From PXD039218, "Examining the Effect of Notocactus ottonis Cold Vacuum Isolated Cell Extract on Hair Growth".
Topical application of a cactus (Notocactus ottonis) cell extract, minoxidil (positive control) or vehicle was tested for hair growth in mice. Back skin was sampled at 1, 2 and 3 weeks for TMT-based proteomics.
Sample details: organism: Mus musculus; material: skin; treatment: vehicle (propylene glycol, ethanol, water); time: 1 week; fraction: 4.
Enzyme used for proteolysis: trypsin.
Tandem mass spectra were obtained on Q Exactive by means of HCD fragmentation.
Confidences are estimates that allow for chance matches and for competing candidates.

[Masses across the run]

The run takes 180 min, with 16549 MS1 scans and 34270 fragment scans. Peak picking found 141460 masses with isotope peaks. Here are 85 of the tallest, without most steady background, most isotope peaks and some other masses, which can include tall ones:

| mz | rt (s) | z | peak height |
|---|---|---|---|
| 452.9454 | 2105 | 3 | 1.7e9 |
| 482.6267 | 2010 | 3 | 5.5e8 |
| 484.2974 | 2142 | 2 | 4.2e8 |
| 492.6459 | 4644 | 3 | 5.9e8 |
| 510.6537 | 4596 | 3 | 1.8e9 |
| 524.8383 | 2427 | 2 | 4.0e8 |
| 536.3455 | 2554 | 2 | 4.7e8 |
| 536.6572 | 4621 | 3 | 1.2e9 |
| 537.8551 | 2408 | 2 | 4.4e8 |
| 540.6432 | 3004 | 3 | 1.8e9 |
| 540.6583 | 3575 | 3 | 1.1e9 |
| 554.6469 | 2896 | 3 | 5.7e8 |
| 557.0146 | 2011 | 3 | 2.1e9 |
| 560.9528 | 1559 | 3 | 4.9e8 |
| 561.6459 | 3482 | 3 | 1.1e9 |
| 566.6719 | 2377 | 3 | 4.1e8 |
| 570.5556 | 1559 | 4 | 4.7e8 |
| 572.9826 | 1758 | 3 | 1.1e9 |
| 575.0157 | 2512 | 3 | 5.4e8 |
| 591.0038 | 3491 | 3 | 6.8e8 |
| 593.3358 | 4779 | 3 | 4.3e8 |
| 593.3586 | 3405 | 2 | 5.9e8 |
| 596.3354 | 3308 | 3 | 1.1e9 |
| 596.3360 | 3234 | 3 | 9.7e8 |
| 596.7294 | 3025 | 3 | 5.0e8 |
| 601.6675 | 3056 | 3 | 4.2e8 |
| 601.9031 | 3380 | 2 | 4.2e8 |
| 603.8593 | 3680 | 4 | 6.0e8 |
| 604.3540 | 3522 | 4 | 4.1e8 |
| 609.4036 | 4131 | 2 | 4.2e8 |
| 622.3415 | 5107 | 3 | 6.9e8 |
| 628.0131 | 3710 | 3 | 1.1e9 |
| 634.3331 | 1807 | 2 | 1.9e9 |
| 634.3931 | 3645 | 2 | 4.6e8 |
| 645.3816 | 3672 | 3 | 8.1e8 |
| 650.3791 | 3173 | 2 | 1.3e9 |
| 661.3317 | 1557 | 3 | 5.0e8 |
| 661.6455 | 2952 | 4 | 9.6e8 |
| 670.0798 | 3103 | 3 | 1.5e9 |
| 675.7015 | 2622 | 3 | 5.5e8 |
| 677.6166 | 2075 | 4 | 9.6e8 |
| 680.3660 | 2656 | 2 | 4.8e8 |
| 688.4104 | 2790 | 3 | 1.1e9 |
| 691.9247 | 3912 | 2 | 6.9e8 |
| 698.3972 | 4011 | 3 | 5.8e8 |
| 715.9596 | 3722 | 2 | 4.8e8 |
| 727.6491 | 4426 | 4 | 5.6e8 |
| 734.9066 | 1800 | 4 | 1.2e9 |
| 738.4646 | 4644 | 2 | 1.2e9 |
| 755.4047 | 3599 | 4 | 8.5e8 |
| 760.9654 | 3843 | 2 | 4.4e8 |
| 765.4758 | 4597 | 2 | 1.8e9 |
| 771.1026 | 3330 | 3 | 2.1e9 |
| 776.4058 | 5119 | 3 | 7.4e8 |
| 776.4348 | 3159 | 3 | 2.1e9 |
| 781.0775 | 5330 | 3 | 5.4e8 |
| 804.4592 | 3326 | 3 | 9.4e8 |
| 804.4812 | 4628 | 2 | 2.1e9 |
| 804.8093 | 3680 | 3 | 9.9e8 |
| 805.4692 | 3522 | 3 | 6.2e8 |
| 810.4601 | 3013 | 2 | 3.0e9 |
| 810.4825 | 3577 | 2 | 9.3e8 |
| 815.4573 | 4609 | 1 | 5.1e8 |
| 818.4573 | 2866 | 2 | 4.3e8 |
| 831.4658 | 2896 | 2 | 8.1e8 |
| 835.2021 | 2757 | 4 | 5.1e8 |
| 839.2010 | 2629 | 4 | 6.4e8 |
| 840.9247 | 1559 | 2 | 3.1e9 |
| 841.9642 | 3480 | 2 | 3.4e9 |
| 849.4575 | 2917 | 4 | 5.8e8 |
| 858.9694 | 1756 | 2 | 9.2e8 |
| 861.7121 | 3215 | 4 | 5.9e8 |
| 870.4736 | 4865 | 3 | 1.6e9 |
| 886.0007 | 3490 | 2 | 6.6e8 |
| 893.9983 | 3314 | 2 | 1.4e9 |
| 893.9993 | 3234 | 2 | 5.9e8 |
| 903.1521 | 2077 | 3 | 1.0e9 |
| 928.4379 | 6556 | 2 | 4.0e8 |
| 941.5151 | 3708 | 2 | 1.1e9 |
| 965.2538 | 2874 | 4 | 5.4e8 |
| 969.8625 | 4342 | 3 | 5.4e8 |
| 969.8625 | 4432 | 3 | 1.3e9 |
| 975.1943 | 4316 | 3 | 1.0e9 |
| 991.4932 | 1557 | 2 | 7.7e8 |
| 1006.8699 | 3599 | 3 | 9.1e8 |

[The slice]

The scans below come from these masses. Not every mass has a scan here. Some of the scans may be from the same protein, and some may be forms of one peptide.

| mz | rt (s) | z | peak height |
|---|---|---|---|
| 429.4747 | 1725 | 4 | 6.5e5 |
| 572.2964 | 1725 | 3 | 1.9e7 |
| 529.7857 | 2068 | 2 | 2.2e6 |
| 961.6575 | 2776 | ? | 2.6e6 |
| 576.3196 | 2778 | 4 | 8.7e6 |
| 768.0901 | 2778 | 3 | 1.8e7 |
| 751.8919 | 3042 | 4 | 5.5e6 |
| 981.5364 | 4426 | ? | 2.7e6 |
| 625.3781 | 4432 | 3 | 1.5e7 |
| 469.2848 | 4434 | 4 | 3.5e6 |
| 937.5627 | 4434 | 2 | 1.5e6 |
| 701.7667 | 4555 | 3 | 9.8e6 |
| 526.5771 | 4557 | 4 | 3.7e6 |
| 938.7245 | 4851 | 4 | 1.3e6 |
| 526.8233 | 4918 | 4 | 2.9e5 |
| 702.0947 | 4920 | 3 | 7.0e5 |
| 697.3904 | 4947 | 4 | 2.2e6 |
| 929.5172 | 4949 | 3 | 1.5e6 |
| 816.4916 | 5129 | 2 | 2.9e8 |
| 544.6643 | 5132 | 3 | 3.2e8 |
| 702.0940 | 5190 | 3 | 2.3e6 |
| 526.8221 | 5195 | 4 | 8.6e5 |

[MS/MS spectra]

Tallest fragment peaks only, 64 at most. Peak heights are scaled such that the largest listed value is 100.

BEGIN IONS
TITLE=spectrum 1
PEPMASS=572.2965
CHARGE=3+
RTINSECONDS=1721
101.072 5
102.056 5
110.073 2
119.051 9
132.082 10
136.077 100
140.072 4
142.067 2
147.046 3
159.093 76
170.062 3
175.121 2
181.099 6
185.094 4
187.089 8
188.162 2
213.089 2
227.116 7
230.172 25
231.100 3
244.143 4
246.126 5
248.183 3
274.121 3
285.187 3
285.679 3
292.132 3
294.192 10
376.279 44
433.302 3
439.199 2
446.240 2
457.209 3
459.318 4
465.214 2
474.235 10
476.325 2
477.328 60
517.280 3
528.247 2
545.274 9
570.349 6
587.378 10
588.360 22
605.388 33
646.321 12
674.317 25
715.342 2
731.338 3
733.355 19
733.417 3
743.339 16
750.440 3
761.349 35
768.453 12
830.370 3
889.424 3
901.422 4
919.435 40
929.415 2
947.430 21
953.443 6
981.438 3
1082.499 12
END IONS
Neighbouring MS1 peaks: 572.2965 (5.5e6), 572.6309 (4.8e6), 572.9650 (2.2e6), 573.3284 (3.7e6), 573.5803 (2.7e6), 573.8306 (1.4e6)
Match: SRTEAESWYQTK[+229.1629]
P(correct): 0.99
Other possibilities: none
Source protein: Keratin, type II cytoskeletal 5 (Krt5, Q922U2, Mus musculus) (or a close relative)
Identified fragments: 101.072 -> immonium Q, 102.056 -> immonium E, 136.077 -> immonium Y, 159.093 -> immonium W, 213.089 -> internal-TE-H2O, 227.116 -> b2-NH3, 230.172 -> whole tag, 231.100 -> internal-TE, 244.143 -> b2, 246.126 -> internal-SW-CO, 274.121 -> internal-SW, 292.132 -> internal-YQ, 294.192 -> y3-H2O++, 376.279 -> y1, 446.240 -> a4, 457.209 -> b4-NH3, 459.318 -> y2-H2O, 465.214 -> b8-H2O++, 474.235 -> b4, 477.328 -> y2, 517.280 -> a5, 528.247 -> b5-NH3, 545.274 -> b5, 587.378 -> y3-H2O, 588.360 -> y3-NH3, 605.388 -> y3, 646.321 -> a6, 674.317 -> b6, 733.355 -> a7, 743.339 -> b7-H2O, 750.440 -> y4-H2O, 761.349 -> b7, 768.453 -> y4, 919.435 -> a8, 929.415 -> b8-H2O, 947.430 -> b8

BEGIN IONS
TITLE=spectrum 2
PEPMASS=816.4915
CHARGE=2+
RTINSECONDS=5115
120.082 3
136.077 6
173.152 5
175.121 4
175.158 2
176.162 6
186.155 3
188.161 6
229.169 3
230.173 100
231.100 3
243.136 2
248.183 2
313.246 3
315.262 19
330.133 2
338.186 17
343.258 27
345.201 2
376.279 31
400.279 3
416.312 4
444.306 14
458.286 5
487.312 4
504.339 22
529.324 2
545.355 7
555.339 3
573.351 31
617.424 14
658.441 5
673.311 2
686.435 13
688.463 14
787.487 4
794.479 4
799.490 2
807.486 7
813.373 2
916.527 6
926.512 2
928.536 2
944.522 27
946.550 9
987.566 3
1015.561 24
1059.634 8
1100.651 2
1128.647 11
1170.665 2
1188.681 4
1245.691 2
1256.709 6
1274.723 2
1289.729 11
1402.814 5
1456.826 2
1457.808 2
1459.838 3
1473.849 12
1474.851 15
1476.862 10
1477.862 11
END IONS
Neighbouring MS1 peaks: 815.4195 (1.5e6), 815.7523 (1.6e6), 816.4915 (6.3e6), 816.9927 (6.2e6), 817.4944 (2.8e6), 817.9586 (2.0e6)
Match: [+229.1629]-LTELEEALQK[+229.1629]
P(correct): 0.99
Other possibilities: none
Source protein: Keratin, type II cytoskeletal 5 (Krt5, Q922U2, Mus musculus) (or a close relative)
Identified fragments: 230.173 -> whole tag, 231.100 -> internal-TE, 243.136 -> internal-EL, 315.262 -> a1, 330.133 -> internal-EEA, 343.258 -> b1, 376.279 -> y1, 416.312 -> a2, 444.306 -> b2, 487.312 -> y2-NH3, 504.339 -> y2, 545.355 -> a3, 555.339 -> b3-H2O, 573.351 -> b3, 617.424 -> y3, 658.441 -> a4, 686.435 -> b4, 688.463 -> y4, 799.490 -> y5-H2O, 807.486 -> precursor-H2O++, 916.527 -> a6, 926.512 -> b6-H2O, 928.536 -> y6-H2O, 944.522 -> b6, 946.550 -> y6, 987.566 -> a7, 1015.561 -> b7, 1059.634 -> y7, 1100.651 -> a8, 1128.647 -> b8, 1170.665 -> y8-H2O, 1188.681 -> y8, 1256.709 -> b9, 1289.729 -> y9

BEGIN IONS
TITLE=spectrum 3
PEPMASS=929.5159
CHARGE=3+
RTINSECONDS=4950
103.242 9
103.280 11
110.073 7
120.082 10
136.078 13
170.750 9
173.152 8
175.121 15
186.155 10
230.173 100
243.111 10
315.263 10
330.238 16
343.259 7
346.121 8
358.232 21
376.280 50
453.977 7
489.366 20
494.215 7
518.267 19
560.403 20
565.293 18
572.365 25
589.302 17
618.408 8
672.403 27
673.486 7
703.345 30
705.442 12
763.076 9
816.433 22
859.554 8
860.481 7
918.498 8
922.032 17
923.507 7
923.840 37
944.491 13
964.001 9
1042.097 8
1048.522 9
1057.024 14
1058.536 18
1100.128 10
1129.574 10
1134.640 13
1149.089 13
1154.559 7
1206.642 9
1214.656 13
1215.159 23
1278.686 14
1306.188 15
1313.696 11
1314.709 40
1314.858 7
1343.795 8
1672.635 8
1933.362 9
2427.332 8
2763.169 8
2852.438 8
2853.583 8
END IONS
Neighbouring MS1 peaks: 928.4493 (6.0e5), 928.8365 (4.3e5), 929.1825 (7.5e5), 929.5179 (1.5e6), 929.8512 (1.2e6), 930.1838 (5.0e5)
Match: [+229.1629]-QC[+57.0215]ANLQNAIAEAEQRGELALK[+229.1629] isolated at M+1
P(correct): 0.99
Other possibilities: none
Source protein: Keratin, type II cytoskeletal 5 (Krt5, Q922U2, Mus musculus) (or a close relative)
Identified fragments: 230.173 -> whole tag, 243.111 -> internal-QN, 330.238 -> a1, 346.121 -> internal-C[+57.0215]AN, 358.232 -> b1, 376.280 -> y1, 489.366 -> y2, 518.267 -> b2, 560.403 -> y3, 572.365 -> y8++, 589.302 -> b3, 672.403 -> y10++, 673.486 -> y4, 703.345 -> b4, 816.433 -> b5, 859.554 -> y6, 923.507 -> precursor-NH3+++, 923.840 -> precursor-NH3+++ iso1, 944.491 -> b6, 964.001 -> b15++, 1042.097 -> y17++, 1048.522 -> b17-NH3++, 1057.024 -> b17++, 1058.536 -> b7, 1129.574 -> b8, 1134.640 -> y19++, 1149.089 -> b19++, 1214.656 -> y20++, 1215.159 -> y20++ iso1, 1313.696 -> b10, 1314.709 -> b10 iso1, 1343.795 -> y10

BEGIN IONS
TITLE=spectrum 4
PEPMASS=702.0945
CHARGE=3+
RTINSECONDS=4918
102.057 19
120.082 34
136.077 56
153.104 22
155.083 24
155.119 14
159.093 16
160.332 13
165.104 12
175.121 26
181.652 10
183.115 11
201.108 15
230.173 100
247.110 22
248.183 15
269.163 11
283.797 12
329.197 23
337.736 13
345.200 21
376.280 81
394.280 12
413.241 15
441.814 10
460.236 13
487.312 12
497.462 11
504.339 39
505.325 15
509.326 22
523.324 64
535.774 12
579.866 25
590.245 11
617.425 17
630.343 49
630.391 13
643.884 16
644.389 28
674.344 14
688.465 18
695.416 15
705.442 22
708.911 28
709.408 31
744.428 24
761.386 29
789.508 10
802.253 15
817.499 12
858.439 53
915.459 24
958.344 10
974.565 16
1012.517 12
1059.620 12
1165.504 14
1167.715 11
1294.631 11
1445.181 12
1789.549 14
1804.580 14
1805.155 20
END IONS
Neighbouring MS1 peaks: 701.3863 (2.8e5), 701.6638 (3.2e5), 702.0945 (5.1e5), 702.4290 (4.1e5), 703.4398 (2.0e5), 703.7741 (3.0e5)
Relative to scan 2, this peptide measures about 472.29 Da heavier. Shared peaks include scan 2's y1, y2, y3 and y4.
Match: [+229.1629]-N[+0.9840]K[+229.1629]LTELEEALQK[+229.1629]
P(correct): 0.99
Other possibilities: none
Source protein: Keratin, type II cytoskeletal 5 (Krt5, Q922U2, Mus musculus) (or a close relative)
Identified fragments: 102.057 -> immonium E, 230.173 -> whole tag, 345.200 -> b1, 376.280 -> y1, 487.312 -> y2-NH3, 504.339 -> y2, 523.324 -> b5++, 579.866 -> b6++, 617.425 -> y3, 644.389 -> b7++, 688.465 -> y4, 708.911 -> b8++, 709.408 -> b8++ iso1, 744.428 -> b9++, 817.499 -> y5

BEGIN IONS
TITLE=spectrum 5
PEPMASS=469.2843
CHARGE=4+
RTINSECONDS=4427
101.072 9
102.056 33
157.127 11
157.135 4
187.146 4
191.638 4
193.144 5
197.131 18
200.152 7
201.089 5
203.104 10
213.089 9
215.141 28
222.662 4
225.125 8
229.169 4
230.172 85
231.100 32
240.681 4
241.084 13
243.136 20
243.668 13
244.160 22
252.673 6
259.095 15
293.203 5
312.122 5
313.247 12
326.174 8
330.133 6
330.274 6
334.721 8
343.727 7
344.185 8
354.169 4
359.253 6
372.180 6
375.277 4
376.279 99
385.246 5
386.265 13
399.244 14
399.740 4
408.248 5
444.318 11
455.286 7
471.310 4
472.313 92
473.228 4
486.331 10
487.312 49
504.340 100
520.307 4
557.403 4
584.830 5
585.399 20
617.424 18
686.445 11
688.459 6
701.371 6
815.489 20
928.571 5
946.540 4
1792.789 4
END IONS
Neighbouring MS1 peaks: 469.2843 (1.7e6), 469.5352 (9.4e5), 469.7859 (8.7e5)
Compared with scan 4, this peptide measures about 230.15 Da lighter. The peaks in common include that scan's y1, y2, y3 and y4. Moved by the same mass, divided by the ion's charge: scan 4's b5++ to 408.248.
Match: NK[+229.1629]LTELEEALQK[+229.1629]
P(correct): 0.99
Other possibilities: none
Source protein: Keratin, type II cytoskeletal 5 (Krt5, Q922U2, Mus musculus) (or a close relative)
Identified fragments: 101.072 -> immonium Q, 102.056 -> immonium E, 187.146 -> internal-LT-CO, 197.131 -> internal-LT-H2O, 201.089 -> internal-EA, 203.104 -> internal-TE-CO, 213.089 -> internal-TE-H2O, 215.141 -> internal-LT, 225.125 -> internal-EL-H2O, 230.172 -> whole tag, 231.100 -> internal-TE, 241.084 -> internal-EE-H2O, 243.136 -> internal-EL, 244.160 -> y2-NH3++, 252.673 -> y2++, 259.095 -> internal-EE, 293.203 -> b3++, 312.122 -> internal-EEA-H2O, 326.174 -> internal-LTE-H2O, 330.133 -> internal-EEA, 334.721 -> b4-H2O++, 343.727 -> b4++, 344.185 -> internal-LTE, 354.169 -> internal-ELE-H2O, 359.253 -> y1-NH3, 372.180 -> internal-ELE, 376.279 -> y1, 399.244 -> b5-H2O++, 408.248 -> b5++, 444.318 -> a2, 455.286 -> b2-NH3, 472.313 -> b2, 473.228 -> internal-TELE, 486.331 -> y2-H2O, 487.312 -> y2-NH3, 504.340 -> y2, 520.307 -> b7-H2O++, 557.403 -> a3, 584.830 -> b8-H2O++, 585.399 -> b3, 617.424 -> y3, 686.445 -> b4, 688.459 -> y4, 815.489 -> b5, 928.571 -> b6

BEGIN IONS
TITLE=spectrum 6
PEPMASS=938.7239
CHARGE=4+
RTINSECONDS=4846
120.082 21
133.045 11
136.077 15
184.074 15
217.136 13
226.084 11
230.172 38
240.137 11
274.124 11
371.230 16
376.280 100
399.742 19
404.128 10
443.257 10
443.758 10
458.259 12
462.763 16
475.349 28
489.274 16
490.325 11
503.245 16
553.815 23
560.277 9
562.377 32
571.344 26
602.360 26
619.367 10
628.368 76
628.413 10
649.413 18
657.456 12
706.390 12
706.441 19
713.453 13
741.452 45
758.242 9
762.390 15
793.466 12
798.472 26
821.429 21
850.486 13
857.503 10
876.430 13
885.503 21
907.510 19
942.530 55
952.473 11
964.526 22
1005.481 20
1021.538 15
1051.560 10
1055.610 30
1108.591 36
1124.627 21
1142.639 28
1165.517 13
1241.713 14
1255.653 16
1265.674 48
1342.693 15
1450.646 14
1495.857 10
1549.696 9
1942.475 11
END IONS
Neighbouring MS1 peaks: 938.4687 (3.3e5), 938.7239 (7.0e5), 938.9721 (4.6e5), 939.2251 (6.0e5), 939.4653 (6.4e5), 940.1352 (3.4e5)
Match: [+229.1629]-GGGGLGLGSGLSVGGSGFSAGSSQGGMSFGSGGGSGSSVK[+229.1629] isolated at M+1
P(correct): 0.95
Other possibilities: none
Source protein: Keratin, type II cytoskeletal 5 (Krt5, Q922U2, Mus musculus) (or a close relative)
Identified fragments: 120.082 -> immonium F, 230.172 -> whole tag, 376.280 -> y1, 458.259 -> b4, 475.349 -> y2, 562.377 -> y3, 571.344 -> b5, 628.368 -> b6, 649.413 -> y4, 706.441 -> y5, 713.453 -> a7, 741.452 -> b7, 793.466 -> y6, 798.472 -> b8, 850.486 -> y7, 885.503 -> b9, 907.510 -> y8, 942.530 -> b10, 964.526 -> y9, 1051.560 -> y10, 1055.610 -> b11, 1108.591 -> y11, 1124.627 -> b12-H2O, 1142.639 -> b12, 1241.713 -> b13, 1255.653 -> y12, 1342.693 -> y13

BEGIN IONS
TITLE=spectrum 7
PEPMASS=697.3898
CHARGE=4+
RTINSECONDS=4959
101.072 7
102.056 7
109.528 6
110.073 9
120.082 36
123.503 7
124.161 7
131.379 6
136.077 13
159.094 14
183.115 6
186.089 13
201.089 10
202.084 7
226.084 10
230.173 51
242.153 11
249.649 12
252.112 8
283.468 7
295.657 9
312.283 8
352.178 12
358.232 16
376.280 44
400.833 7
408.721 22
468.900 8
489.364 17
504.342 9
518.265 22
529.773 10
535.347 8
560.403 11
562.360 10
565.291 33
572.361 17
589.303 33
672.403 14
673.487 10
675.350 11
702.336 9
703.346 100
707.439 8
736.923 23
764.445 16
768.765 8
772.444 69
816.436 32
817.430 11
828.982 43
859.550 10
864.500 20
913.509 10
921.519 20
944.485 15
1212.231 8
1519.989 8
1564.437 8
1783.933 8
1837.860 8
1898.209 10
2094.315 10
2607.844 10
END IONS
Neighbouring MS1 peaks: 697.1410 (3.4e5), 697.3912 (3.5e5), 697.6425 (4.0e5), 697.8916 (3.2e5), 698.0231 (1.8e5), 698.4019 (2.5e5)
Match: [+229.1629]-QC[+57.0215]ANLQNAIAEAEQRGELALK[+229.1629] isolated at M+1
P(correct): 0.99
Other possibilities: none
Source protein: Keratin, type II cytoskeletal 5 (Krt5, Q922U2, Mus musculus) (or a close relative)
Identified fragments: 101.072 -> immonium Q, 102.056 -> immonium E, 186.089 -> internal-AN, 201.089 -> internal-AE, 230.173 -> whole tag, 242.153 -> internal-LQ, 358.232 -> b1, 376.280 -> y1, 489.364 -> y2, 518.265 -> b2, 560.403 -> y3, 572.361 -> y8++, 589.303 -> b3, 672.403 -> y10++, 673.487 -> y4, 675.350 -> a4, 703.346 -> b4, 736.923 -> y11++, 772.444 -> y12++, 816.436 -> b5, 828.982 -> y13++, 859.550 -> y6, 864.500 -> y14++, 921.519 -> y15++, 944.485 -> b6

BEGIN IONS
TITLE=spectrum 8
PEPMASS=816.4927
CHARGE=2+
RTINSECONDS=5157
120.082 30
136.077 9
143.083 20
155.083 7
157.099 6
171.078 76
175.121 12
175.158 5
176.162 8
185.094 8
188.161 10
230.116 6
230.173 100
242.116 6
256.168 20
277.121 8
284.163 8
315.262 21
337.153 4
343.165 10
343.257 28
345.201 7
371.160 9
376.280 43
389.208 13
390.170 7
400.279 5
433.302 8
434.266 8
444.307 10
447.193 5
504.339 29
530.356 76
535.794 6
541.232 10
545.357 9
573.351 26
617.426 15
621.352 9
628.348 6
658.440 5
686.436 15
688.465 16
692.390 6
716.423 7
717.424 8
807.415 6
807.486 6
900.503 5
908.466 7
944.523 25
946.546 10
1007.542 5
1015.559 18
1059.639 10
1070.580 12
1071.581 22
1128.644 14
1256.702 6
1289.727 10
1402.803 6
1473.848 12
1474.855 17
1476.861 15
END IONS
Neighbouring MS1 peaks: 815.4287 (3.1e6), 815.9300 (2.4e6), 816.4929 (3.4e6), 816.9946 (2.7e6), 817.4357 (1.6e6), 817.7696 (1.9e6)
The same precursor as scan 2. Recurring here: scan 2's b9, y1, y2, y3, y4, y6, y7 and y9.
Match: [+229.1629]-LTELEEALQK[+229.1629]
P(correct): 0.99
Other possibilities: none
Source protein: Keratin, type II cytoskeletal 5 (Krt5, Q922U2, Mus musculus) (or a close relative)
Identified fragments: 230.173 -> whole tag, 315.262 -> a1, 343.257 -> b1, 376.280 -> y1, 444.307 -> b2, 504.339 -> y2, 545.357 -> a3, 573.351 -> b3, 617.426 -> y3, 658.440 -> a4, 686.436 -> b4, 688.465 -> y4, 807.486 -> precursor-H2O++, 944.523 -> b6, 946.546 -> y6, 1015.559 -> b7, 1059.639 -> y7, 1128.644 -> b8, 1256.702 -> b9, 1289.727 -> y9

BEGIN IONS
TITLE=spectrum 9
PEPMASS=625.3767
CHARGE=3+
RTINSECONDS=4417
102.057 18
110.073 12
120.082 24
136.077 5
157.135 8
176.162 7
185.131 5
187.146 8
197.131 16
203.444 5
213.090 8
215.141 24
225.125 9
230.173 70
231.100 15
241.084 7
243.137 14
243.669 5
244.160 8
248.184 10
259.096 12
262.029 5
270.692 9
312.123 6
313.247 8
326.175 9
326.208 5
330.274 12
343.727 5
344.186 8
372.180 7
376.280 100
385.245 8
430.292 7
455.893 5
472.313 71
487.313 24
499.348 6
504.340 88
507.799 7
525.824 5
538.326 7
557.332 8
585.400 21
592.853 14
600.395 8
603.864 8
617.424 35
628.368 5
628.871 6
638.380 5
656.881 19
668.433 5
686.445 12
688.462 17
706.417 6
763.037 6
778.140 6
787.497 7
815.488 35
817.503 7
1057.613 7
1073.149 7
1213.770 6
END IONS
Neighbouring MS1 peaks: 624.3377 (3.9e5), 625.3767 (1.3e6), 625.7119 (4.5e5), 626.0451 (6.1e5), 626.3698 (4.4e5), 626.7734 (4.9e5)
Same neutral mass as scan 5, at another charge and at about the same time. Recurring here: that scan's b3, b4, b4++, b5, y1, y2, y3 and y4.
Match: NK[+229.1629]LTELEEALQK[+229.1629]
P(correct): 0.99
Other possibilities: none
Source protein: Keratin, type II cytoskeletal 5 (Krt5, Q922U2, Mus musculus) (or a close relative)
Identified fragments: 102.057 -> immonium E, 157.135 -> internal-AL-CO, 185.131 -> internal-AL, 187.146 -> internal-LT-CO, 197.131 -> internal-LT-H2O, 213.090 -> internal-TE-H2O, 215.141 -> internal-LT, 225.125 -> internal-EL-H2O, 230.173 -> whole tag, 231.100 -> internal-TE, 241.084 -> internal-EE-H2O, 243.137 -> internal-EL, 244.160 -> y2-NH3++, 259.096 -> internal-EE, 326.175 -> internal-LTE-H2O, 343.727 -> b4++, 344.186 -> internal-LTE, 372.180 -> internal-ELE, 376.280 -> y1, 472.313 -> b2, 487.313 -> y2-NH3, 504.340 -> y2, 585.400 -> b3, 600.395 -> y3-NH3, 617.424 -> y3, 668.433 -> b4-H2O, 686.445 -> b4, 688.462 -> y4, 787.497 -> a5, 815.488 -> b5, 817.503 -> y5, 1057.613 -> b7

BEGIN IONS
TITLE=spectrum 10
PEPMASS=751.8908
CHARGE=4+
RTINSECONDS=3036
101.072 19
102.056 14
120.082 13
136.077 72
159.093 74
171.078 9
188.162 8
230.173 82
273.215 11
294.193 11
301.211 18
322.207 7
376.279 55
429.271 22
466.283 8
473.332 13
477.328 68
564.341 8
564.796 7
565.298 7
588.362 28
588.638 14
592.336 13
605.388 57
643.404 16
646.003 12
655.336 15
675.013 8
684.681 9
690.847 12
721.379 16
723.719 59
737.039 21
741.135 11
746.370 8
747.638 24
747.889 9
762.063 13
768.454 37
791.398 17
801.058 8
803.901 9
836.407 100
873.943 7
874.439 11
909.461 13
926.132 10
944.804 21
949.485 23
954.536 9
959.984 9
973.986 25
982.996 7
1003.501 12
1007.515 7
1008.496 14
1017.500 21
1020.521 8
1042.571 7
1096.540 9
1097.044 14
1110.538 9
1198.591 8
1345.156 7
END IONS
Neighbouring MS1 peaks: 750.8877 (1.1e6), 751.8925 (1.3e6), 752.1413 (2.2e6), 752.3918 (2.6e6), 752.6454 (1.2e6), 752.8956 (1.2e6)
Relative to scan 1, this peptide measures about 1289.67 Da heavier. Recurring here: scan 1's y1, y2, y3 and y4.
Match: [+229.1629]-AQYEDIANRSRTEAESWYQTK[+229.1629]
P(correct): 0.99
Other possibilities: none
Source protein: Keratin, type II cytoskeletal 5 (Krt5, Q922U2, Mus musculus) (or a close relative)
Identified fragments: 101.072 -> immonium Q, 102.056 -> immonium E, 136.077 -> immonium Y, 159.093 -> immonium W, 230.173 -> whole tag, 273.215 -> a1, 294.193 -> y3-H2O++, 301.211 -> b1, 376.279 -> y1, 429.271 -> b2, 477.328 -> y2, 564.341 -> a3, 588.362 -> y3-NH3, 588.638 -> b13+++, 592.336 -> b3, 605.388 -> y3, 655.336 -> b15+++, 721.379 -> b4, 723.719 -> y16+++, 746.370 -> b17+++, 747.638 -> precursor-NH3++++, 747.889 -> precursor-NH3++++ iso1, 762.063 -> y17+++, 768.454 -> y4, 836.407 -> b5, 873.943 -> b13-NH3++, 874.439 -> b13-NH3++ iso1, 909.461 -> b14-NH3++, 949.485 -> b6, 954.536 -> y5, 973.986 -> b15-NH3++, 1003.501 -> b7-NH3, 1017.500 -> b16-NH3++, 1020.521 -> b7, 1110.538 -> b17-NH3++, 1198.591 -> y18-NH3++

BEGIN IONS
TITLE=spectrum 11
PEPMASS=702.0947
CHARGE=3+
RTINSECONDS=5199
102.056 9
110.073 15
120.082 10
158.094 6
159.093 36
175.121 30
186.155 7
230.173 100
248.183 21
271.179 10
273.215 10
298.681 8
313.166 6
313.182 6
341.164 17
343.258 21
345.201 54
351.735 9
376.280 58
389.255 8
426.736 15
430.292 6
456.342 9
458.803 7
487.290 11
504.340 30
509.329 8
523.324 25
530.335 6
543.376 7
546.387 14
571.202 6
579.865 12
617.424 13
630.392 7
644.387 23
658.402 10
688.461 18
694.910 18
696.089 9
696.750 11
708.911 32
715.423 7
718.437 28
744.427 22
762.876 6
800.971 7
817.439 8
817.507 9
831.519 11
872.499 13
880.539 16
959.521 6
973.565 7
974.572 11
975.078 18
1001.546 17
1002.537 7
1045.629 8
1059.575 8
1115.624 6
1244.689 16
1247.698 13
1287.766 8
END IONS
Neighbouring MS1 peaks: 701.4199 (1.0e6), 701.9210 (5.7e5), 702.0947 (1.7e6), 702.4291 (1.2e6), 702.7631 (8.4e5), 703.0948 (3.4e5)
The same precursor as scan 4, but 5 min later. Shared peaks include that scan's b7++, b8++, b9++, y1, y2, y3, y4 and y5.
Match: [+229.1629]-N[+0.9840]K[+229.1629]LTELEEALQK[+229.1629]
P(correct): 0.99
Other possibilities: none
Source protein: Keratin, type II cytoskeletal 5 (Krt5, Q922U2, Mus musculus) (or a close relative)
Identified fragments: 102.056 -> immonium E, 230.173 -> whole tag, 345.201 -> b1, 351.735 -> b2++, 376.280 -> y1, 458.803 -> b4++, 504.340 -> y2, 523.324 -> b5++, 579.865 -> b6++, 617.424 -> y3, 644.387 -> b7++, 688.461 -> y4, 696.089 -> precursor-H2O+++, 708.911 -> b8++, 744.427 -> b9++, 800.971 -> b10++, 817.507 -> y5, 880.539 -> y11++, 1287.766 -> b7

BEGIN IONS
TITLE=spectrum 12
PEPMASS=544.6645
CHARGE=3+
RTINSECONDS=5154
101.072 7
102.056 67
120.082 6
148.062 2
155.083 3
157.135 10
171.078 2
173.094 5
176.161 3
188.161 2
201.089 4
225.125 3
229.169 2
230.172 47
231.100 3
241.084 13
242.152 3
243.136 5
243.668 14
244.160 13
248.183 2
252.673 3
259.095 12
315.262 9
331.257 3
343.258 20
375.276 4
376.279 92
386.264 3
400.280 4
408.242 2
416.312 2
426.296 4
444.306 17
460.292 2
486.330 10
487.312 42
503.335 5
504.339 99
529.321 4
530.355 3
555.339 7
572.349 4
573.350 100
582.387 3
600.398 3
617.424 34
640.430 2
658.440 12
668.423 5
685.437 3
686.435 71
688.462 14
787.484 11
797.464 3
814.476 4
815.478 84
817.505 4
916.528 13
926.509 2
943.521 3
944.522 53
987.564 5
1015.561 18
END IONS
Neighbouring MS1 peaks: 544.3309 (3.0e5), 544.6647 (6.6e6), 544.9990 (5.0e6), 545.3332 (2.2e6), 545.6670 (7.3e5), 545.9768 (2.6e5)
Same neutral mass as scan 8, at another charge and at about the same time. Recurring here: scan 8's b3, b4, b6, b7, y1, y2, y3 and y4.
Match: [+229.1629]-LTELEEALQK[+229.1629]
P(correct): 0.99
Other possibilities: none
Source protein: Keratin, type II cytoskeletal 5 (Krt5, Q922U2, Mus musculus) (or a close relative)
Identified fragments: 101.072 -> immonium Q, 102.056 -> immonium E, 173.094 -> internal-EA-CO, 201.089 -> internal-EA, 225.125 -> internal-EL-H2O, 230.172 -> whole tag, 231.100 -> internal-TE, 241.084 -> internal-EE-H2O, 242.152 -> internal-LQ, 243.136 -> internal-EL, 244.160 -> y2-NH3++, 252.673 -> y2++, 259.095 -> internal-EE, 315.262 -> a1, 343.258 -> b1, 376.279 -> y1, 416.312 -> a2, 426.296 -> b2-H2O, 444.306 -> b2, 486.330 -> y2-H2O, 487.312 -> y2-NH3, 504.339 -> y2, 555.339 -> b3-H2O, 573.350 -> b3, 600.398 -> y3-NH3, 617.424 -> y3, 658.440 -> a4, 668.423 -> b4-H2O, 686.435 -> b4, 688.462 -> y4, 787.484 -> a5, 797.464 -> b5-H2O, 815.478 -> b5, 817.505 -> y5, 916.528 -> a6, 926.509 -> b6-H2O, 944.522 -> b6, 987.564 -> a7, 1015.561 -> b7

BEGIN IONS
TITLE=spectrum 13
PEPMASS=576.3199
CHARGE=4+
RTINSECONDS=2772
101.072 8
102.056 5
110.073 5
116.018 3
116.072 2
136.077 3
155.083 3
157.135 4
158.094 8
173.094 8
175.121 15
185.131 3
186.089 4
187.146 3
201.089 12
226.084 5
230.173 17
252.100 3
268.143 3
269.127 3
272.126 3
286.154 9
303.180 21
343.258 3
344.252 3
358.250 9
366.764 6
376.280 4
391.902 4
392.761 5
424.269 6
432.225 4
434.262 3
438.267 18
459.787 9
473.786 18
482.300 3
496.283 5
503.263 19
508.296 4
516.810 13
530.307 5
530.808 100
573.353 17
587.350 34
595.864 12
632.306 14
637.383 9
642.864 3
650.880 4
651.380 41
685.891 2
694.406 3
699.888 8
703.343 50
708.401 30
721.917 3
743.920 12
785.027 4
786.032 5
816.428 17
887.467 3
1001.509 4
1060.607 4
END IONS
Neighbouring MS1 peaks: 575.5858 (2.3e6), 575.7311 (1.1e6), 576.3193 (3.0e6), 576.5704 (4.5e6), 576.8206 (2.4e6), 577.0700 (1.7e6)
Match: [+229.1629]-K[+229.1629]QC[+57.0215]ANLQNAIAEAEQR
P(correct): 0.99
Other possibilities: none
Source protein: Keratin, type II cytoskeletal 5 (Krt5, Q922U2, Mus musculus) (or a close relative)
Identified fragments: 101.072 -> immonium Q, 102.056 -> immonium E, 157.135 -> internal-AI-CO, 158.094 -> y1-NH3, 173.094 -> internal-AE-CO, 175.121 -> y1, 185.131 -> internal-AI, 186.089 -> internal-AN, 201.089 -> internal-AE, 230.173 -> whole tag, 272.126 -> internal-AEA, 286.154 -> y2-NH3, 303.180 -> y2, 358.250 -> b2++, 432.225 -> y3, 438.267 -> b3++, 473.786 -> b4++, 503.263 -> y4, 530.808 -> b5++, 587.350 -> b6++, 632.306 -> y5, 642.864 -> b7-NH3++, 651.380 -> b7++, 699.888 -> b8-NH3++, 703.343 -> y6, 708.401 -> b8++, 743.920 -> b9++, 816.428 -> y7, 887.467 -> y8, 1001.509 -> y9, 1060.607 -> b5

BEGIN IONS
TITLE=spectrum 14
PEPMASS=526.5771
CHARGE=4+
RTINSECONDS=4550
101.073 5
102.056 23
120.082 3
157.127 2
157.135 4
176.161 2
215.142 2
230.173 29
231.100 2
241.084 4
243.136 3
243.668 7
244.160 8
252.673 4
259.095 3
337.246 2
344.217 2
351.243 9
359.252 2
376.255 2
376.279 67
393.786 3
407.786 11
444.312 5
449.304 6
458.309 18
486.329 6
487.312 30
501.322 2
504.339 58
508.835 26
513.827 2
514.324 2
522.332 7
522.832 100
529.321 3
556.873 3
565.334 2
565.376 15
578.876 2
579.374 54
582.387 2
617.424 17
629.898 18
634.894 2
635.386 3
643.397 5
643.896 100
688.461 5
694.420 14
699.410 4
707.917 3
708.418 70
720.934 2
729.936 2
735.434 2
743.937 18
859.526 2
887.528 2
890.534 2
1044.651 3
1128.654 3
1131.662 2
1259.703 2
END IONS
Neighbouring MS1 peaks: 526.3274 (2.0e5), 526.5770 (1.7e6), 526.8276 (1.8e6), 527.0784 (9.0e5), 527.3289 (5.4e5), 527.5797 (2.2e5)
Relative to scan 9, the neutral mass is about 229.17 Da heavier. Shared peaks include scan 9's y1, y2, y3 and y4. Moved by the same mass, divided by the ion's charge: that scan's b4++ to 458.309, b5 to 1044.651.
Match: [+229.1629]-NK[+229.1629]LTELEEALQK[+229.1629]
P(correct): 0.99
Other possibilities: none
Source protein: Keratin, type II cytoskeletal 5 (Krt5, Q922U2, Mus musculus) (or a close relative)
Identified fragments: 101.073 -> immonium Q, 102.056 -> immonium E, 215.142 -> internal-LT, 230.173 -> whole tag, 231.100 -> internal-TE, 241.084 -> internal-EE-H2O, 243.136 -> internal-EL, 244.160 -> y2-NH3++, 252.673 -> y2++, 259.095 -> internal-EE, 344.217 -> b1, 351.243 -> b2++, 359.252 -> y1-NH3, 376.279 -> y1, 407.786 -> b3++, 449.304 -> b4-H2O++, 458.309 -> b4++, 486.329 -> y2-H2O, 487.312 -> y2-NH3, 504.339 -> y2, 513.827 -> b5-H2O++, 514.324 -> b5-H2O++ iso1, 522.832 -> b5++, 579.374 -> b6++, 617.424 -> y3, 634.894 -> b7-H2O++, 635.386 -> b7-NH3++, 643.896 -> b7++, 688.461 -> y4, 699.410 -> b8-H2O++, 708.418 -> b8++, 743.937 -> b9++, 1044.651 -> b5

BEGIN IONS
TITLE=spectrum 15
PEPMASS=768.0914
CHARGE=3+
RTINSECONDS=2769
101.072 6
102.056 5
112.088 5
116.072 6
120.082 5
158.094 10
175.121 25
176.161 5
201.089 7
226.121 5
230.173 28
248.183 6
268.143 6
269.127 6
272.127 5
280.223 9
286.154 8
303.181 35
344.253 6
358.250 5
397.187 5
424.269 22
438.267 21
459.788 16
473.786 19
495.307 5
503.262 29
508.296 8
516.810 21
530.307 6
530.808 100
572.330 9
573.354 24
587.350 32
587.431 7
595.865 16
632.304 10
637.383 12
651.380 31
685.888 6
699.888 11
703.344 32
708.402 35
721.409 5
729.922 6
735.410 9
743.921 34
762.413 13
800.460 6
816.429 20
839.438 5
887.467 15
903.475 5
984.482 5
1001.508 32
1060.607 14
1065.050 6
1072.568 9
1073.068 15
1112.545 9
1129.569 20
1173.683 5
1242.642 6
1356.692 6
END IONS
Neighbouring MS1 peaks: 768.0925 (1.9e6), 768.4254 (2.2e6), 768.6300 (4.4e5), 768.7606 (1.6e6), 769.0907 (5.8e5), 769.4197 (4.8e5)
Same neutral mass as scan 13, at another charge and at about the same time. Shared peaks include that scan's y1, y2, y4, y5, y6, y7, y8 and y9.
Match: [+229.1629]-K[+229.1629]QC[+57.0215]ANLQNAIAEAEQR
P(correct): 0.99
Other possibilities: none
Source protein: Keratin, type II cytoskeletal 5 (Krt5, Q922U2, Mus musculus) (or a close relative)
Identified fragments: 101.072 -> immonium Q, 102.056 -> immonium E, 112.088 -> immonium R-NH3, 158.094 -> y1-NH3, 175.121 -> y1, 201.089 -> internal-AE, 230.173 -> whole tag, 272.127 -> internal-AEA, 286.154 -> y2-NH3, 303.181 -> y2, 358.250 -> b2++, 438.267 -> b3++, 473.786 -> b4++, 503.262 -> y4, 530.808 -> b5++, 587.350 -> b6++, 587.431 -> b1, 632.304 -> y5, 651.380 -> b7++, 699.888 -> b8-NH3++, 703.344 -> y6, 708.402 -> b8++, 735.410 -> b9-NH3++, 743.921 -> b9++, 762.413 -> precursor-NH3+++, 800.460 -> b10++, 816.429 -> y7, 887.467 -> y8, 984.482 -> y9-NH3, 1001.508 -> y9, 1060.607 -> b5, 1112.545 -> y10-NH3, 1129.569 -> y10, 1173.683 -> b6, 1356.692 -> y12

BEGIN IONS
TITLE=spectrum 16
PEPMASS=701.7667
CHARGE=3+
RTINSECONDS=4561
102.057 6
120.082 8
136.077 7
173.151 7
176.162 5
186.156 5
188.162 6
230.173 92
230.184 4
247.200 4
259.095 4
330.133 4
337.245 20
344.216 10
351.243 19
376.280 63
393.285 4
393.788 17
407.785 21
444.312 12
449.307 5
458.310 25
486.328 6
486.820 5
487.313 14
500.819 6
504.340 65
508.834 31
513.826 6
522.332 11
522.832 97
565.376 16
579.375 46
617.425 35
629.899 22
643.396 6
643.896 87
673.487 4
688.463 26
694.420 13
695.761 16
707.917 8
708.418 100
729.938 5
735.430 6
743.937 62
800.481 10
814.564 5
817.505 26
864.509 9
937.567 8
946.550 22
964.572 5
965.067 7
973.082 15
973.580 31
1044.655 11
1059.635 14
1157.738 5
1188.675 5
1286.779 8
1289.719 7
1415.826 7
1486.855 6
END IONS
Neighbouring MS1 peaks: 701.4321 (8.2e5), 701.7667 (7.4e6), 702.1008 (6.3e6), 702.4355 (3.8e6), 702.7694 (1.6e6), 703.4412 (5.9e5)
The same neutral mass as scan 14, in a different charge state and at about the same time. Shared peaks include that scan's b6++, b7++, b8++, b9++, y1, y2, y3 and y4.
Match: [+229.1629]-NK[+229.1629]LTELEEALQK[+229.1629]
P(correct): 0.99
Other possibilities: none
Source protein: Keratin, type II cytoskeletal 5 (Krt5, Q922U2, Mus musculus) (or a close relative)
Identified fragments: 102.057 -> immonium E, 230.173 -> whole tag, 259.095 -> internal-EE, 330.133 -> internal-EEA, 344.216 -> b1, 351.243 -> b2++, 376.280 -> y1, 407.785 -> b3++, 449.307 -> b4-H2O++, 458.310 -> b4++, 486.328 -> y2-H2O, 487.313 -> y2-NH3, 504.340 -> y2, 513.826 -> b5-H2O++, 522.832 -> b5++, 579.375 -> b6++, 617.425 -> y3, 643.896 -> b7++, 673.487 -> a2, 688.463 -> y4, 695.761 -> precursor-H2O+++, 708.418 -> b8++, 735.430 -> b9-NH3++, 743.937 -> b9++, 800.481 -> b10++, 814.564 -> b3, 817.505 -> y5, 864.509 -> b11++, 946.550 -> y6, 1044.655 -> b5, 1059.635 -> y7, 1157.738 -> b6, 1188.675 -> y8, 1286.779 -> b7, 1289.719 -> y9, 1415.826 -> b8, 1486.855 -> b9

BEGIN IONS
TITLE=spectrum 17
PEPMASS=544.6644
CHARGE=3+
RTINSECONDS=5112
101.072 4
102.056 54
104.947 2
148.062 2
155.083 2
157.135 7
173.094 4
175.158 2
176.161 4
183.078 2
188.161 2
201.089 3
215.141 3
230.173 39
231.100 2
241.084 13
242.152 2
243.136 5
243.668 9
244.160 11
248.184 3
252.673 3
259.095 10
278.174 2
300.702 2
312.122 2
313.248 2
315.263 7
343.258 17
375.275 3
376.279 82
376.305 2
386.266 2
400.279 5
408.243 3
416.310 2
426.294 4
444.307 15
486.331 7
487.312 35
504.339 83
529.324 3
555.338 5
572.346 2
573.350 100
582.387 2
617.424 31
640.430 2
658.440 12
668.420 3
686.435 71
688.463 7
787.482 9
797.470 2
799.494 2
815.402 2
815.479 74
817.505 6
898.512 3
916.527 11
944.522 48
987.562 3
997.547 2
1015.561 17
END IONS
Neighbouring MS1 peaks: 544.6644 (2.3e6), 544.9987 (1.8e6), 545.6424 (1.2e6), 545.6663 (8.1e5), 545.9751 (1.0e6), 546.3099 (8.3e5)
Same precursor as scan 12. Recurring here: scan 12's b6, b7, y1, y2, y2++, y3, y4 and y5.
Match: [+229.1629]-LTELEEALQK[+229.1629]
P(correct): 0.99
Other possibilities: none
Source protein: Keratin, type II cytoskeletal 5 (Krt5, Q922U2, Mus musculus) (or a close relative)
Identified fragments: 101.072 -> immonium Q, 102.056 -> immonium E, 173.094 -> internal-EA-CO, 183.078 -> internal-EA-H2O, 201.089 -> internal-EA, 215.141 -> internal-EL-CO, 230.173 -> whole tag, 231.100 -> internal-TE, 241.084 -> internal-EE-H2O, 242.152 -> internal-LQ, 243.136 -> internal-EL, 244.160 -> y2-NH3++, 252.673 -> y2++, 259.095 -> internal-EE, 300.702 -> y3-NH3++, 315.263 -> a1, 343.258 -> b1, 376.279 -> y1, 416.310 -> a2, 426.294 -> b2-H2O, 444.307 -> b2, 486.331 -> y2-H2O, 487.312 -> y2-NH3, 504.339 -> y2, 555.338 -> b3-H2O, 573.350 -> b3, 617.424 -> y3, 658.440 -> a4, 668.420 -> b4-H2O, 686.435 -> b4, 688.463 -> y4, 787.482 -> a5, 797.470 -> b5-H2O, 799.494 -> y5-H2O, 815.479 -> b5, 817.505 -> y5, 916.527 -> a6, 944.522 -> b6, 987.562 -> a7, 997.547 -> b7-H2O, 1015.561 -> b7

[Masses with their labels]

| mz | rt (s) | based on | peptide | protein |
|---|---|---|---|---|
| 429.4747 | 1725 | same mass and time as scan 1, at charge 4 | SRTEAESWYQTK[+229.1629] | Krt5 (or a close relative) |
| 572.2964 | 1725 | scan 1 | SRTEAESWYQTK[+229.1629] | Krt5 (or a close relative) |
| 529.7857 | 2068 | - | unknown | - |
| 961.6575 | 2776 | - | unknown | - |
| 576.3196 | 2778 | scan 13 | [+229.1629]-K[+229.1629]QC[+57.0215]ANLQNAIAEAEQR | Krt5 (or a close relative) |
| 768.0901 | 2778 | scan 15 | [+229.1629]-K[+229.1629]QC[+57.0215]ANLQNAIAEAEQR | Krt5 (or a close relative) |
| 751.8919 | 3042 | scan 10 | [+229.1629]-AQYEDIANRSRTEAESWYQTK[+229.1629] | Krt5 (or a close relative) |
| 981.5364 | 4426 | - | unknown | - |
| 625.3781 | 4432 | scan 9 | NK[+229.1629]LTELEEALQK[+229.1629] | Krt5 (or a close relative) |
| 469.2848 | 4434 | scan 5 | NK[+229.1629]LTELEEALQK[+229.1629] | Krt5 (or a close relative) |
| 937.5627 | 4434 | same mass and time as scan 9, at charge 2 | NK[+229.1629]LTELEEALQK[+229.1629] | Krt5 (or a close relative) |
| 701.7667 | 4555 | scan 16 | [+229.1629]-NK[+229.1629]LTELEEALQK[+229.1629] | Krt5 (or a close relative) |
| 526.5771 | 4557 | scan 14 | [+229.1629]-NK[+229.1629]LTELEEALQK[+229.1629] | Krt5 (or a close relative) |
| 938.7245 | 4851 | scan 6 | [+229.1629]-GGGGLGLGSGLSVGGSGFSAGSSQGGMSFGSGGGSGSSVK[+229.1629] isolated at M+1 | Krt5 (or a close relative) |
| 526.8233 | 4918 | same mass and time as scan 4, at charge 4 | [+229.1629]-N[+0.9840]K[+229.1629]LTELEEALQK[+229.1629] | Krt5 (or a close relative) |
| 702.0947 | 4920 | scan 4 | [+229.1629]-N[+0.9840]K[+229.1629]LTELEEALQK[+229.1629] | Krt5 (or a close relative) |
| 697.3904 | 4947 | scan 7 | [+229.1629]-QC[+57.0215]ANLQNAIAEAEQRGELALK[+229.1629] isolated at M+1 | Krt5 (or a close relative) |
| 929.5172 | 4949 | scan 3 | [+229.1629]-QC[+57.0215]ANLQNAIAEAEQRGELALK[+229.1629] isolated at M+1 | Krt5 (or a close relative) |
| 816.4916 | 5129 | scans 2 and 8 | [+229.1629]-LTELEEALQK[+229.1629] | Krt5 (or a close relative) |
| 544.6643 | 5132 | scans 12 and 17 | [+229.1629]-LTELEEALQK[+229.1629] | Krt5 (or a close relative) |
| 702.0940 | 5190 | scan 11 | [+229.1629]-N[+0.9840]K[+229.1629]LTELEEALQK[+229.1629] | Krt5 (or a close relative) |
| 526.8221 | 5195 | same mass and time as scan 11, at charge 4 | [+229.1629]-N[+0.9840]K[+229.1629]LTELEEALQK[+229.1629] | Krt5 (or a close relative) |

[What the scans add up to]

- Scans 1, 2, 3, 4, 5, 6, 7, 8, 9, 10, 11, 12, 13, 14, 15, 16 and 17: 7 peptides of Keratin, type II cytoskeletal 5 (Krt5, Q922U2, Mus musculus). These scans cover residues 338-358, 399-420, 424-435 and 527-566 of its 580 residues.